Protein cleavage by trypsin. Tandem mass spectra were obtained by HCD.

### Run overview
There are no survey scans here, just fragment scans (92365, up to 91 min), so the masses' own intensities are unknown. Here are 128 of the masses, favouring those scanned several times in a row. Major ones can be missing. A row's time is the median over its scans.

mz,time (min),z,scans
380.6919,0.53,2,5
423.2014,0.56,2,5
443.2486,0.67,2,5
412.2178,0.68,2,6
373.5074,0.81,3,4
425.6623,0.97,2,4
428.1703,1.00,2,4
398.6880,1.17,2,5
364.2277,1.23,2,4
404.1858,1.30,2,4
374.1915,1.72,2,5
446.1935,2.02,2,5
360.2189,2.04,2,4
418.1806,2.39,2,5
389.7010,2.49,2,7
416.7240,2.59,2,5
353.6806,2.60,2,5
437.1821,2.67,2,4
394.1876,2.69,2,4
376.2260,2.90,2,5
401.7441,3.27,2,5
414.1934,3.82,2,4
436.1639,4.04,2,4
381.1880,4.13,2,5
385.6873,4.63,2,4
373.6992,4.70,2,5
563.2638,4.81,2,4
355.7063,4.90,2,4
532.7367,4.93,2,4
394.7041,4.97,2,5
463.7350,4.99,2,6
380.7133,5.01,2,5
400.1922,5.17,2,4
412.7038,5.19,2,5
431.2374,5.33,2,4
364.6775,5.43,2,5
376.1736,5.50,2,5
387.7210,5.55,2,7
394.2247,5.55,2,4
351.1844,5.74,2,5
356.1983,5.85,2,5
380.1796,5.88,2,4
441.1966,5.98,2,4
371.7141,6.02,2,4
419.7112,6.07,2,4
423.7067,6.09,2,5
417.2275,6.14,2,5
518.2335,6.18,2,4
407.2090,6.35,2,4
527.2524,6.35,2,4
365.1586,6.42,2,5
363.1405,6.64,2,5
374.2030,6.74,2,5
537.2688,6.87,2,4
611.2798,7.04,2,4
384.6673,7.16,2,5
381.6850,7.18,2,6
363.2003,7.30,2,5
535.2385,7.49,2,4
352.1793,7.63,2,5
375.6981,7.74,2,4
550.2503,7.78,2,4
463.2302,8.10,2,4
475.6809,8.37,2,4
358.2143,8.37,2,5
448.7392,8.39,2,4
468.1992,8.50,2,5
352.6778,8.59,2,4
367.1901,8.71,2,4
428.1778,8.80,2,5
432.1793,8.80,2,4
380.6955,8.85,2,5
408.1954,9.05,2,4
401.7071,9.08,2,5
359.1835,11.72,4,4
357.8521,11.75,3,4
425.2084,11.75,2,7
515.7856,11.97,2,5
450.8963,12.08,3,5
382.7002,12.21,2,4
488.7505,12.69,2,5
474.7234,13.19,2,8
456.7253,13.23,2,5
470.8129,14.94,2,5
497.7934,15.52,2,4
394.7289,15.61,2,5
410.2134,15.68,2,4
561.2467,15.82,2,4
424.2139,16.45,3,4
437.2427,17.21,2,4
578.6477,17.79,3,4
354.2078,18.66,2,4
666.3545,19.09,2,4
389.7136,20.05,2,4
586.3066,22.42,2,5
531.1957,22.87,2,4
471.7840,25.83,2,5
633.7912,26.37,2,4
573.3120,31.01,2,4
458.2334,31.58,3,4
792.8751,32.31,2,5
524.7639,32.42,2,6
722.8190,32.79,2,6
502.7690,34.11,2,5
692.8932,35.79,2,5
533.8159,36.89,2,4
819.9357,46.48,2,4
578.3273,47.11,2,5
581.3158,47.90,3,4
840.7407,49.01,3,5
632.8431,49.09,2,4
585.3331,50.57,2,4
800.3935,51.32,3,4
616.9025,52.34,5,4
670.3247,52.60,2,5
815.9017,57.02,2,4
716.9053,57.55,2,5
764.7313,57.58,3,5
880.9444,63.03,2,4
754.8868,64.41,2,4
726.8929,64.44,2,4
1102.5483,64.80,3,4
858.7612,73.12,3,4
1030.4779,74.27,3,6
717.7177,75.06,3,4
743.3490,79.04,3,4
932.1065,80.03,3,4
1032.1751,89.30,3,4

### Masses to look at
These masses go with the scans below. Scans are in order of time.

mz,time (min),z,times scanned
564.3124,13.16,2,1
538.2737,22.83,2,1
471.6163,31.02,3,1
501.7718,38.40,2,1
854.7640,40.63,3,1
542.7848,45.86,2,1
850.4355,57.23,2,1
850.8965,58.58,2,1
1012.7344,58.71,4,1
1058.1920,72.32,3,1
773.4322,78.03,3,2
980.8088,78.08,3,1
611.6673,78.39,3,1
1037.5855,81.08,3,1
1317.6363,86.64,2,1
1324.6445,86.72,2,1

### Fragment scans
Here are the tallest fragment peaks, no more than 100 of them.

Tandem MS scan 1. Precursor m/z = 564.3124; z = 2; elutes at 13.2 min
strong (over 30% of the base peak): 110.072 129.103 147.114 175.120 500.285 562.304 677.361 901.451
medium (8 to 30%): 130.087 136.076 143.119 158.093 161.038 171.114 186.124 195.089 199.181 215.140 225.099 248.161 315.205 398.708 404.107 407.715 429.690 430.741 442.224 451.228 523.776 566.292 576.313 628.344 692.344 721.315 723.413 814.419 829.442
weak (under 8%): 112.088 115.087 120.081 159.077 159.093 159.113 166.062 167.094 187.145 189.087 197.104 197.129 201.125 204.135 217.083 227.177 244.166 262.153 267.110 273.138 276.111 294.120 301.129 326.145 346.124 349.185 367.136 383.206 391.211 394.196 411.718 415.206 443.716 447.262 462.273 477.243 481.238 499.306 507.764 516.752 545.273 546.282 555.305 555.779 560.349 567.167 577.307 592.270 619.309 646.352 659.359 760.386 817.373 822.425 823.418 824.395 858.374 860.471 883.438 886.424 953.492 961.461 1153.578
Top hit: ILSWQPDLR (near certain, 99%)
Peak labels: 175.12: y1 | 814.42: y6 | 407.72: y6^2 | 901.45: y7 | 451.23: y7^2 | 507.76: y8^2 | 227.18: b2 | 500.29: b4 | 628.34: b5 | 953.49: b8 | 158.09: y1-NH3 | 398.71: y6-H2O^2 | 883.44: y7-H2O | 442.22: y7-H2O^2 | 822.43: b7-H2O | 199.18: a2 | 555.31: p-H2O^2 | 112.09: imm(R-NH3) | 159.09: imm(W)
Probable second peptide in the scan: LGVHEDSTNR, 2+, precursor 564.28. Ions: 171.11: b2 | 477.24: y4 | 592.27: y5 | 721.32: y6 | 858.37: y7

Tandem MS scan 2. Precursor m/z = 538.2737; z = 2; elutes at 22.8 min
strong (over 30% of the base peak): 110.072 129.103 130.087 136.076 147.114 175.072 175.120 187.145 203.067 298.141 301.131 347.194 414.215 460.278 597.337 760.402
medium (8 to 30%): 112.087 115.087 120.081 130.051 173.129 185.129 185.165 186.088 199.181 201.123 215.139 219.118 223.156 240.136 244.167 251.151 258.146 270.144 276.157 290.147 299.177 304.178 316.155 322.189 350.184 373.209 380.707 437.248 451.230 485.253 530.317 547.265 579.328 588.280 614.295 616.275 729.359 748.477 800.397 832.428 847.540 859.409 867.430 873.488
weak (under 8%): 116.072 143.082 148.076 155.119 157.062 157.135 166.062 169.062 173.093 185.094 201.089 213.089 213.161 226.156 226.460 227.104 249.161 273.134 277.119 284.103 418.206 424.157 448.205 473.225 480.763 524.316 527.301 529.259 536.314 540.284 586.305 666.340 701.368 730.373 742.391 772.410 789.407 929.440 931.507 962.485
Top hit: DSIYHLAEK (near certain, 99%)
Peak labels: 147.11: y1 | 276.16: y2 | 347.19: y3 | 460.28: y4 | 597.34: y5 | 760.40: y6 | 380.71: y6^2 | 873.49: y7 | 437.25: y7^2 | 480.76: y8^2 | 203.07: b2 | 316.16: b3 | 616.28: b5 | 729.36: b6 | 800.40: b7 | 929.44: b8 | 129.10: y1-H2O | 130.09: y1-NH3 | 258.15: y2-H2O | 579.33: y5-H2O | 742.39: y6-H2O | 298.14: b3-H2O | 175.07: a2 | 588.28: a5 | 701.37: a6 | 157.14: LA-CO internal | 173.09: AE-CO internal | 173.13: SI-CO internal | 185.13: LA internal | 201.09: AE internal | 201.12: SI internal | 223.16: HL-CO internal | 251.15: HL internal | 273.13: YH-CO internal | 301.13: YH internal | 322.19: HLA internal | 414.22: IYH internal | 451.23: HLAE internal | 485.25: YHLA internal | 527.30: IYHL internal | 110.07: imm(H) | 136.08: imm(Y)

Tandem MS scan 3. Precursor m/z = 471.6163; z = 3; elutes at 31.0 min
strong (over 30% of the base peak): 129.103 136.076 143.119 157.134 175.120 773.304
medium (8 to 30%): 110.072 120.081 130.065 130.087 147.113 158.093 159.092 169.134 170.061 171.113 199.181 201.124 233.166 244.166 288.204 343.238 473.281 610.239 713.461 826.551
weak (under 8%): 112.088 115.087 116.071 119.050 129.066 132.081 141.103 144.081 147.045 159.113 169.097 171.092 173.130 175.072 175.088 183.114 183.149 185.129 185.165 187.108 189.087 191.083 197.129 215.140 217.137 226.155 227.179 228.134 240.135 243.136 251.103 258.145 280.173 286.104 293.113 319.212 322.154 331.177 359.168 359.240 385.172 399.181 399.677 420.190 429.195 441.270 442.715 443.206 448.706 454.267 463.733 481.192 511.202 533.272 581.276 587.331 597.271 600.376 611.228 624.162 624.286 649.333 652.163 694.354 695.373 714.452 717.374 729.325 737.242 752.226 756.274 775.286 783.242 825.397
Top hit: ALESSVLIKEPVK (likely, 75%)
Peak labels: 147.11: y1 | 343.24: y3 | 600.38: y5 | 713.46: y6 | 826.55: y7 | 185.13: b2 | 129.10: y1-H2O | 130.09: y1-NH3 | 454.27: y4-H2O | 228.13: y4-NH3^2 | 157.13: a2

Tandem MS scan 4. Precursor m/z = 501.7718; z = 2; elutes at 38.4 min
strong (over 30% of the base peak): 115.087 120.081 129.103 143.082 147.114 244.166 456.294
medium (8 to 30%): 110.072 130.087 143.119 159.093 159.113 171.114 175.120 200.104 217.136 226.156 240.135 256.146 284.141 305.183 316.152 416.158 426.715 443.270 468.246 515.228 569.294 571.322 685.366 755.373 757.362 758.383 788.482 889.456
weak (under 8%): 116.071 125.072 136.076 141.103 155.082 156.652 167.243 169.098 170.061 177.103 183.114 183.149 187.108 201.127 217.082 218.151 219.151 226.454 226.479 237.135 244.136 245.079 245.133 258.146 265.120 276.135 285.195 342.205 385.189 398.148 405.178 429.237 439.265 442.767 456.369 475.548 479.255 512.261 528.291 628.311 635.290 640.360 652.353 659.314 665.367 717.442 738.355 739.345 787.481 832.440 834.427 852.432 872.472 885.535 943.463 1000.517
Top hit: LGFNDPIAR (near certain, 99%)
Peak labels: 175.12: y1 | 456.29: y4 | 571.32: y5 | 685.37: y6 | 832.44: y7 | 889.46: y8 | 171.11: b2 | 439.27: y4-NH3 | 143.12: a2 | 120.08: imm(F)
Probable second peptide in the scan: FPWTYSAK, 2+, precursor 500.25. Ions: 147.11: y1 | 218.15: y2 | 305.18: y3 | 468.25: y4 | 569.29: y5 | 755.37: y6 | 852.43: y7

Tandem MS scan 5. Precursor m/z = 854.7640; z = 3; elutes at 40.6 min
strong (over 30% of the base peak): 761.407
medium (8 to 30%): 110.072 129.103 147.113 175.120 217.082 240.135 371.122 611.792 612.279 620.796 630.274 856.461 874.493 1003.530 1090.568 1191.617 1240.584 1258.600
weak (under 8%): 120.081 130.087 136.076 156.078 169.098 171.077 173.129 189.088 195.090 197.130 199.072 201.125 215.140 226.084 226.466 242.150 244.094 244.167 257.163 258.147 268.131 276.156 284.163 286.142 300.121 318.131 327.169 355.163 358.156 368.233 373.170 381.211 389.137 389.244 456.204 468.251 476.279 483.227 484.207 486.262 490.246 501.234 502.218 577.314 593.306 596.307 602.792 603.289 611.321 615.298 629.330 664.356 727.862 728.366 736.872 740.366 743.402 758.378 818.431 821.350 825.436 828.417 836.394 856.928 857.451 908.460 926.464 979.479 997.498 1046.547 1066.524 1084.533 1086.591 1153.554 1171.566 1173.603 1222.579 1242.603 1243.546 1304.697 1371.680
Top hit: none found

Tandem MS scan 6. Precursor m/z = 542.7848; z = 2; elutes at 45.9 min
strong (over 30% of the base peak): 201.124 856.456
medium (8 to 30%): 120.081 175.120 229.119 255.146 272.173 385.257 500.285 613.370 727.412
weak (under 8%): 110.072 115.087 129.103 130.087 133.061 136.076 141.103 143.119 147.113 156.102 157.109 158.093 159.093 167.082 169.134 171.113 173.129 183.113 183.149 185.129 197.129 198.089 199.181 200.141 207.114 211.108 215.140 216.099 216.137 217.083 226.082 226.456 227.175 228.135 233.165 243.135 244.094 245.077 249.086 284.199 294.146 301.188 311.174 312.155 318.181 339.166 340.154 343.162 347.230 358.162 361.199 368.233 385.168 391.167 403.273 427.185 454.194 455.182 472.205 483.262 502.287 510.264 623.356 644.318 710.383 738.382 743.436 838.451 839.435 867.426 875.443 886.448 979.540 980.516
Top hit: DIENIDLPR (near certain, 99%)
Peak labels: 175.12: y1 | 272.17: y2 | 385.26: y3 | 500.29: y4 | 613.37: y5 | 727.41: y6 | 856.46: y7 | 229.12: b2 | 358.16: b3 | 472.21: b4 | 157.11: y1-H2O | 158.09: y1-NH3 | 255.15: y2-NH3 | 368.23: y3-NH3 | 483.26: y4-NH3 | 710.38: y6-NH3 | 838.45: y7-H2O | 839.44: y7-NH3 | 211.11: b2-H2O | 340.15: b3-H2O | 454.19: b4-H2O | 455.18: b4-NH3 | 201.12: a2 | 200.14: NI-CO internal | 215.14: IE-CO internal | 216.10: EN-CO internal | 226.08: EN-H2O internal | 228.14: NI internal | 243.14: IE internal | 244.09: EN internal | 343.16: NID internal

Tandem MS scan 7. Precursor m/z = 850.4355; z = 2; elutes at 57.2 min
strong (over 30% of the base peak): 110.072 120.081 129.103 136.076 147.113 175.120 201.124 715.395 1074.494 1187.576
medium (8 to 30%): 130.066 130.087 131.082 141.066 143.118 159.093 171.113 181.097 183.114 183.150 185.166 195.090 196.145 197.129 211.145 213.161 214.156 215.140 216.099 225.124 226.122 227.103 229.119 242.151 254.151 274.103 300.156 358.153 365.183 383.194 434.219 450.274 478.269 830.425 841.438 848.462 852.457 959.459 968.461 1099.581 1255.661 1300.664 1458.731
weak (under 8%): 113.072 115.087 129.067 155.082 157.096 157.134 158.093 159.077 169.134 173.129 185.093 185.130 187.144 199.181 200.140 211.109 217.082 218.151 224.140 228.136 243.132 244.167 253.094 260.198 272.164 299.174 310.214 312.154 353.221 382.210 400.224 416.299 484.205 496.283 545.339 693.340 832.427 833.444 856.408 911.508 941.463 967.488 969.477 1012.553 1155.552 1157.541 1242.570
Top hit: QLGTLLDEDPAIMQR (near certain, 99%)
Peak labels: 175.12: y1 | 434.22: y3 | 715.40: y6 | 830.43: y7 | 959.46: y8 | 1074.49: y9 | 1187.58: y10 | 1300.66: y11 | 1458.73: y13 | 242.15: b2 | 299.17: b3 | 400.22: b4 | 158.09: y1-NH3 | 941.46: y8-H2O | 224.14: b2-H2O | 225.12: b2-NH3 | 382.21: b4-H2O | 383.19: b4-NH3 | 496.28: b5-NH3 | 852.46: b8-H2O | 967.49: b9-H2O | 968.46: b9-NH3 | 214.16: a2 | 841.44: p-H2O^2 | 254.15: LGT-H2O internal | 272.16: LGT internal

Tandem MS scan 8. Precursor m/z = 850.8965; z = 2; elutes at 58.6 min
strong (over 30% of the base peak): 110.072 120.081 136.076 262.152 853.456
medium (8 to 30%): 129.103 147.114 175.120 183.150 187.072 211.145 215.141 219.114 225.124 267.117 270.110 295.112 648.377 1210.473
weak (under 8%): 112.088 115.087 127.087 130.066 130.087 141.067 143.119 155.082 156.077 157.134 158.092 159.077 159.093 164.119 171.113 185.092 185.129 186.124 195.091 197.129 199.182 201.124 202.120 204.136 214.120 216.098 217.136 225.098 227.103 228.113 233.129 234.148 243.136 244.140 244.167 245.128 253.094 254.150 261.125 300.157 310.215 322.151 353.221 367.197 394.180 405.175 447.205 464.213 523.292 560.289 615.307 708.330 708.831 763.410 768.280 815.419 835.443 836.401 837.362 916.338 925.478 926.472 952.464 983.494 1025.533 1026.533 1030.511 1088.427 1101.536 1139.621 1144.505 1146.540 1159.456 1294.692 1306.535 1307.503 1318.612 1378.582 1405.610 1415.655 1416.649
Top hit: GEVPGDYGYDPFGLSK (very likely, 95%)
Peak labels: 147.11: y1 | 234.15: y2 | 648.38: y6 | 763.41: y7 | 926.47: y8 | 983.49: y9 | 1146.54: y10 | 1318.61: y12 | 1415.66: y13 | 708.33: y13^2 | 187.07: b2 | 129.10: y1-H2O | 130.09: y1-NH3 | 159.08: a2 | 254.15: VPG internal | 270.11: PGD internal | 120.08: imm(F) | 136.08: imm(Y) | 708.83: y13^2 13C | 1416.65: y13 13C

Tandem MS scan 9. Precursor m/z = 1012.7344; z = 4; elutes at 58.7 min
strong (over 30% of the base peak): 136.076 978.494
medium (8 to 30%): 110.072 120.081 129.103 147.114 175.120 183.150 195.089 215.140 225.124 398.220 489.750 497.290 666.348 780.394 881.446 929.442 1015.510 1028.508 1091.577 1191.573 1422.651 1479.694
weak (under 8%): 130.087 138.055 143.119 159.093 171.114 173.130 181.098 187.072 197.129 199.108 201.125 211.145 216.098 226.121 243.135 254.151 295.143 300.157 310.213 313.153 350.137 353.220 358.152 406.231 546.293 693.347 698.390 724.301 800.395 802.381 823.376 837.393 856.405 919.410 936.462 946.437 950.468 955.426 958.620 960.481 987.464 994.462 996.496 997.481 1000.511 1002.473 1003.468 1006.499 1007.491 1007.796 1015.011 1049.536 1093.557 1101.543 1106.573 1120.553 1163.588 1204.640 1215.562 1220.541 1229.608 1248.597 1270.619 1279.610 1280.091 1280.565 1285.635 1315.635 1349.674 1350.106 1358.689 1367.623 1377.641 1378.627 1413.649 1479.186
Top hit: unknown

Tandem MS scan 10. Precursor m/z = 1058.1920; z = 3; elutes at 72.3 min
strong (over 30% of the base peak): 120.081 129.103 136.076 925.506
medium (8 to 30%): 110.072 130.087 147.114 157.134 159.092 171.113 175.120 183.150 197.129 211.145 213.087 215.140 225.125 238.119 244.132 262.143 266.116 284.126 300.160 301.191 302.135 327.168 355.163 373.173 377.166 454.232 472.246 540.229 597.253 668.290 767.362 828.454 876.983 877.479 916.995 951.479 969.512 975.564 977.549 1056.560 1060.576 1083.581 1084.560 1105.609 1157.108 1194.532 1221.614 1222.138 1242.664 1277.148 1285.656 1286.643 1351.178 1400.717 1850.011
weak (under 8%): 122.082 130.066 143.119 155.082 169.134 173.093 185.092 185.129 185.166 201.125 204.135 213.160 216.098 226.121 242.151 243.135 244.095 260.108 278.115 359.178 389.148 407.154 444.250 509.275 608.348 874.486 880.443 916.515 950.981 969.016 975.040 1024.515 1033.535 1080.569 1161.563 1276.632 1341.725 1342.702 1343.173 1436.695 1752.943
Top hit: ETAAVMQEFTQSGGVRPFGVSLLVAGYDDK (near certain, 99%)
Peak labels: 147.11: y1 | 262.14: y2 | 377.17: y3 | 540.23: y4 | 597.25: y5 | 668.29: y6 | 767.36: y7 | 880.44: y8 | 1080.57: y10 | 1850.01: y18 | 925.51: y18^2 | 969.02: y19^2 | 1083.58: y21^2 | 1157.11: y22^2 | 1221.61: y23^2 | 1285.66: y24^2 | 1351.18: y25^2 | 1400.72: y26^2 | 302.14: b3 | 373.17: b4 | 472.25: b5 | 129.10: y1-H2O | 130.09: y1-NH3 | 244.13: y2-H2O | 917.00: y18-NH3^2 | 1024.52: y20-NH3^2 | 1276.63: y24-H2O^2 | 1277.15: y24-NH3^2 | 213.09: b2-H2O | 284.13: b3-H2O | 355.16: b4-H2O | 454.23: b5-H2O | 444.25: a5 | 143.12: AV-CO internal | 155.08: TA-H2O internal | 171.11: AV internal | 173.09: TA internal | 185.17: LV-CO internal | 201.13: SL internal | 213.16: LV internal | 216.10: QS internal | 242.15: AAV internal | 260.11: MQ internal | 359.18: VMQ internal | 120.08: imm(F) | 136.08: imm(Y) | 969.51: y19^2 13C

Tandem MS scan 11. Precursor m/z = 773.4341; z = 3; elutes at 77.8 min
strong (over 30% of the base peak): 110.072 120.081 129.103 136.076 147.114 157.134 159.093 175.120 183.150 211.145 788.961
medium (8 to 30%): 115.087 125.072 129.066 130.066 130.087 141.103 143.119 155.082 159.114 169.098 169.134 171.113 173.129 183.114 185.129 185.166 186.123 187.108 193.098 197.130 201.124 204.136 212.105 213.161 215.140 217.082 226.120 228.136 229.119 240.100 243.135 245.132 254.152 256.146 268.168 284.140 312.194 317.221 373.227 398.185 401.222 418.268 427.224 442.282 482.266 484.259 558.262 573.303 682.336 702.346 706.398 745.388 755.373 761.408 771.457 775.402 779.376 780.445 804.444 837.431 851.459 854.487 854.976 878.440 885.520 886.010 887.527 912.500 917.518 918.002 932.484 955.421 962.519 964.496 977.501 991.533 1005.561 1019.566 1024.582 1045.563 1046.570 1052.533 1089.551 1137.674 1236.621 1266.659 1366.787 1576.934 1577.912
Top hit: ALPLTDMPLGTAIHNIEITLGK (near certain, 99%)
Peak labels: 147.11: y1 | 204.14: y2 | 317.22: y3 | 159.11: y3^2 | 418.27: y4 | 887.53: y8 | 1024.58: y9 | 1137.67: y10 | 1366.79: y13 | 788.96: y15^2 | 854.49: y16^2 | 962.52: y18^2 | 185.13: b2 | 129.10: y1-H2O | 130.09: y1-NH3 | 186.12: y2-H2O | 187.11: y2-NH3 | 201.12: y4-NH3^2 | 780.45: y15-NH3^2 | 991.53: b10-H2O | 157.13: a2 | 268.17: PLG internal | 312.19: PLT internal | 427.22: PLTD internal | 558.26: PLTDM internal | 110.07: imm(H)

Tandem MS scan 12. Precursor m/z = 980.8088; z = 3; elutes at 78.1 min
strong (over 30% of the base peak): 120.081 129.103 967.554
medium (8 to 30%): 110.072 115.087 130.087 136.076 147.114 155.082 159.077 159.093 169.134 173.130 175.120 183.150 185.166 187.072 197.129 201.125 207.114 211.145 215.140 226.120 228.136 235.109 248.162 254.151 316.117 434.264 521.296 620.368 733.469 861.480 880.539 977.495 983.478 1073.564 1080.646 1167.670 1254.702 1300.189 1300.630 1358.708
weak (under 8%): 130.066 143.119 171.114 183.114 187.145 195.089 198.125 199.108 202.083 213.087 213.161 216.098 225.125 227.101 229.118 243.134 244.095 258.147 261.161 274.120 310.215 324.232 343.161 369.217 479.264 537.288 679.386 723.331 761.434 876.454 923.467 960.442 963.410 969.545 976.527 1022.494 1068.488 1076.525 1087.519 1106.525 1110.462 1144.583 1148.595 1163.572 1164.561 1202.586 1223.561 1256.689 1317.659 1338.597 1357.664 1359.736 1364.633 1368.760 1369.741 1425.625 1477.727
Top hit: FSGSDEEKTEIDSFNSSLFSLVSSVTK (near certain, 99%)
Peak labels: 147.11: y1 | 248.16: y2 | 434.26: y4 | 521.30: y5 | 620.37: y6 | 967.55: y9 | 1080.65: y10 | 1167.67: y11 | 1254.70: y12 | 1368.76: y13 | 235.11: b2 | 1110.46: b10 | 1223.56: b11 | 1338.60: b12 | 1425.63: b13 | 129.10: y1-H2O | 130.09: y1-NH3 | 274.12: b3-H2O | 963.41: b9-H2O | 207.11: a2 | 120.08: imm(F)

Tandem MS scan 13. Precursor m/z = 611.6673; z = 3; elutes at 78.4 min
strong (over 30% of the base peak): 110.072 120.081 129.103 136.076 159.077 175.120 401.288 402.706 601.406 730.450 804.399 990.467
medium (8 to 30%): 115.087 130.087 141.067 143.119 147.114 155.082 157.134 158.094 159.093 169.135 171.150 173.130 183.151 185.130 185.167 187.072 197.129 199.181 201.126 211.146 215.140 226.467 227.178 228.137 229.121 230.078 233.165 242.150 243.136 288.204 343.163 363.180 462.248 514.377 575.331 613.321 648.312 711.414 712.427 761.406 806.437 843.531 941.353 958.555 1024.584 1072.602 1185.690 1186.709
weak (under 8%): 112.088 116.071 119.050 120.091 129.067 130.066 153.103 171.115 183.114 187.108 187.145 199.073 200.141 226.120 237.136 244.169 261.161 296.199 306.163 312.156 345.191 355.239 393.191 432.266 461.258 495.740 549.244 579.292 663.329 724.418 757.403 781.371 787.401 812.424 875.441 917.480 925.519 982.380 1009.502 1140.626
Top hit: DAPQHVLNDLESLLLR (near certain, 99%)
Peak labels: 175.12: y1 | 288.20: y2 | 401.29: y3 | 514.38: y4 | 601.41: y5 | 730.45: y6 | 843.53: y7 | 958.56: y8 | 1072.60: y9 | 1185.69: y10 | 711.41: y12^2 | 187.07: b2 | 549.24: b5 | 648.31: b6 | 875.44: b8 | 990.47: b9 | 495.74: b9^2 | 158.09: y1-NH3 | 159.08: a2 | 173.13: SL-CO internal | 183.11: SL-H2O internal | 199.18: LL-CO internal | 200.14: LN-CO internal | 201.13: SL internal | 215.14: LE-CO internal | 226.12: PQ internal | 227.18: LL internal | 228.14: LN internal | 229.12: DL internal | 230.08: ND internal | 237.14: HV internal | 243.14: LE internal | 343.16: LND internal | 363.18: PQH internal | 462.25: PQHV internal | 575.33: PQHVL internal | 110.07: imm(H) | 112.09: imm(R-NH3)

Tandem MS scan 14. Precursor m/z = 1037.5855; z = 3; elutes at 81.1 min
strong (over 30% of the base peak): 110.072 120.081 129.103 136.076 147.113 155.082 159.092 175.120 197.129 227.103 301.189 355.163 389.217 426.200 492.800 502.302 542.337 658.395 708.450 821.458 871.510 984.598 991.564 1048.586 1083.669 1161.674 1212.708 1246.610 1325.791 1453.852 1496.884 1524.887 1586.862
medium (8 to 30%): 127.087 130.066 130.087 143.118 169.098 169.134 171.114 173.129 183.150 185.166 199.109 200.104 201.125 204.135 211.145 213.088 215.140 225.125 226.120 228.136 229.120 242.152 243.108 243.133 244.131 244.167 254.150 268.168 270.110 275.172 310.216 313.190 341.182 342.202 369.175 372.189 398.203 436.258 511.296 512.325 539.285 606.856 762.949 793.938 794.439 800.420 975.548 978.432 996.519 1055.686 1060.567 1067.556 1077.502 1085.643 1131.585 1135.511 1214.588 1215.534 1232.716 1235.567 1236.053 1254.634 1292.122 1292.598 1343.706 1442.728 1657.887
Top hit: RLLEPVYLVEIQAPEQALGGIYGVLNQK (very likely, 90%)
Peak labels: 147.11: y1 | 275.17: y2 | 389.22: y3 | 502.30: y4 | 301.19: y5^2 | 658.40: y6 | 821.46: y7 | 991.56: y9 | 1048.59: y10 | 1161.67: y11 | 1232.72: y12 | 1586.86: y15 | 793.94: y15^2 | 1657.89: y16 | 512.33: b4 | 708.45: b6 | 871.51: b7 | 436.26: b7^2 | 984.60: b8 | 492.80: b8^2 | 1083.67: b9 | 542.34: b9^2 | 1212.71: b10 | 606.86: b10^2 | 1325.79: b11 | 1453.85: b12 | 1524.89: b13 | 762.95: b13^2 | 975.55: b17^2 | 129.10: y1-H2O | 130.09: y1-NH3 | 372.19: y3-NH3 | 127.09: b2-NH3^2 | 143.12: LG-CO internal | 169.10: AP internal | 169.13: PV-CO internal | 171.11: LG internal | 197.13: PV internal | 199.11: EP-CO internal | 200.10: QA internal | 201.13: VE-CO internal | 227.10: EP internal | 228.14: LN internal | 229.12: VE internal | 242.15: IQ internal | 243.11: NQ internal | 313.19: IQA internal | 355.16: PEQ internal | 426.20: QAPE internal | 539.29: PEQAL internal | 136.08: imm(Y) | 794.44: y15^2 13C

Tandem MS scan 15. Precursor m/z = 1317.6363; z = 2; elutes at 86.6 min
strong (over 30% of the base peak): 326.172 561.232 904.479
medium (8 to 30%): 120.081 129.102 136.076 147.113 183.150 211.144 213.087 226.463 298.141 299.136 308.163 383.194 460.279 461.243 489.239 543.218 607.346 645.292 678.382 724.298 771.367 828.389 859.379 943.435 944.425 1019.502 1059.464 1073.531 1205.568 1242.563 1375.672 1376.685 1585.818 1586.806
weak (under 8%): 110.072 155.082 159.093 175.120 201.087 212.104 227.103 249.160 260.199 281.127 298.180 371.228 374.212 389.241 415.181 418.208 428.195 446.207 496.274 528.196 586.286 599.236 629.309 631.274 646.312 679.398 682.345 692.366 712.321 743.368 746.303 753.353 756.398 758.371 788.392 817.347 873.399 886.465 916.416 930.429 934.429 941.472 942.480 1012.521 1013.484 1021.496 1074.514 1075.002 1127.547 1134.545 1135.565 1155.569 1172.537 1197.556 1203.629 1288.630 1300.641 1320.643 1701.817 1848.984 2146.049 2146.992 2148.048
Top hit: DPLYPGGSFDPLGLADDPEAFAELK (near certain, 99%)
Peak labels: 147.11: y1 | 260.20: y2 | 389.24: y3 | 460.28: y4 | 607.35: y5 | 678.38: y6 | 904.48: y8 | 1019.50: y9 | 1134.55: y10 | 1205.57: y11 | 1375.67: y13 | 1585.82: y15 | 2146.05: y21 | 1073.53: y21^2 | 213.09: b2 | 326.17: b3 | 489.24: b4 | 586.29: b5 | 934.43: b9 | 129.10: y1-H2O | 371.23: y3-H2O | 886.47: y8-H2O | 1300.64: y12-H2O | 308.16: b3-H2O | 916.42: b9-H2O | 298.18: a3 | 461.24: a4 | 155.08: PG internal | 183.15: PL-CO internal | 201.09: EA internal | 211.14: PL internal | 212.10: PGG internal | 227.10: PE internal | 298.14: PEA internal | 299.14: PGGS internal | 383.19: DPLG internal | 415.18: LADD internal | 446.21: PGGSF internal | 561.23: PGGSFD internal | 645.29: PEAFAE internal | 120.08: imm(F) | 136.08: imm(Y) | 1376.69: y13 13C

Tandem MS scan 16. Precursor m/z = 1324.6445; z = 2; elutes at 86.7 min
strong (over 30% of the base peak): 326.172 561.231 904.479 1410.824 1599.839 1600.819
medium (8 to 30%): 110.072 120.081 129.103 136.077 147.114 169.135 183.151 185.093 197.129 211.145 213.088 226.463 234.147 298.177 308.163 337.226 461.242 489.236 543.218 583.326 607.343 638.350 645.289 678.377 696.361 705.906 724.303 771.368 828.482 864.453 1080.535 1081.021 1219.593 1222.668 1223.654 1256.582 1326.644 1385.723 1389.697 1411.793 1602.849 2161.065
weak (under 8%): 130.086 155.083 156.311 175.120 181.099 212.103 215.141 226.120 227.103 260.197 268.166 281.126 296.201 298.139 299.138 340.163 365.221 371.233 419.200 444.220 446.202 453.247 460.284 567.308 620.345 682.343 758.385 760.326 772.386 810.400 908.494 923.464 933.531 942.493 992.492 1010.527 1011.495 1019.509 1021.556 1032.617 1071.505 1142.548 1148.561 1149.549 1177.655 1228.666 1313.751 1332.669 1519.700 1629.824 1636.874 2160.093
Top hit: no confident match

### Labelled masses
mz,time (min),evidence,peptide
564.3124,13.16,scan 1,ILSWQPDLR
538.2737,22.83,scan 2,DSIYHLAEK
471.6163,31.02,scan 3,ALESSVLIKEPVK (uncertain)
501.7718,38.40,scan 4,LGFNDPIAR
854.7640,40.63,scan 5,unassigned
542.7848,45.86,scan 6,DIENIDLPR
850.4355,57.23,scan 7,QLGTLLDEDPAIMQR
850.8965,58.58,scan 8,GEVPGDYGYDPFGLSK
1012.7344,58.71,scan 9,unassigned
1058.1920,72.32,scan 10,ETAAVMQEFTQSGGVRPFGVSLLVAGYDDK
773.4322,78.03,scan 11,ALPLTDMPLGTAIHNIEITLGK
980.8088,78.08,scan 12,FSGSDEEKTEIDSFNSSLFSLVSSVTK
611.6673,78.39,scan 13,DAPQHVLNDLESLLLR
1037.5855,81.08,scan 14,RLLEPVYLVEIQAPEQALGGIYGVLNQK
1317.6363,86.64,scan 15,DPLYPGGSFDPLGLADDPEAFAELK
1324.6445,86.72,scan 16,unassigned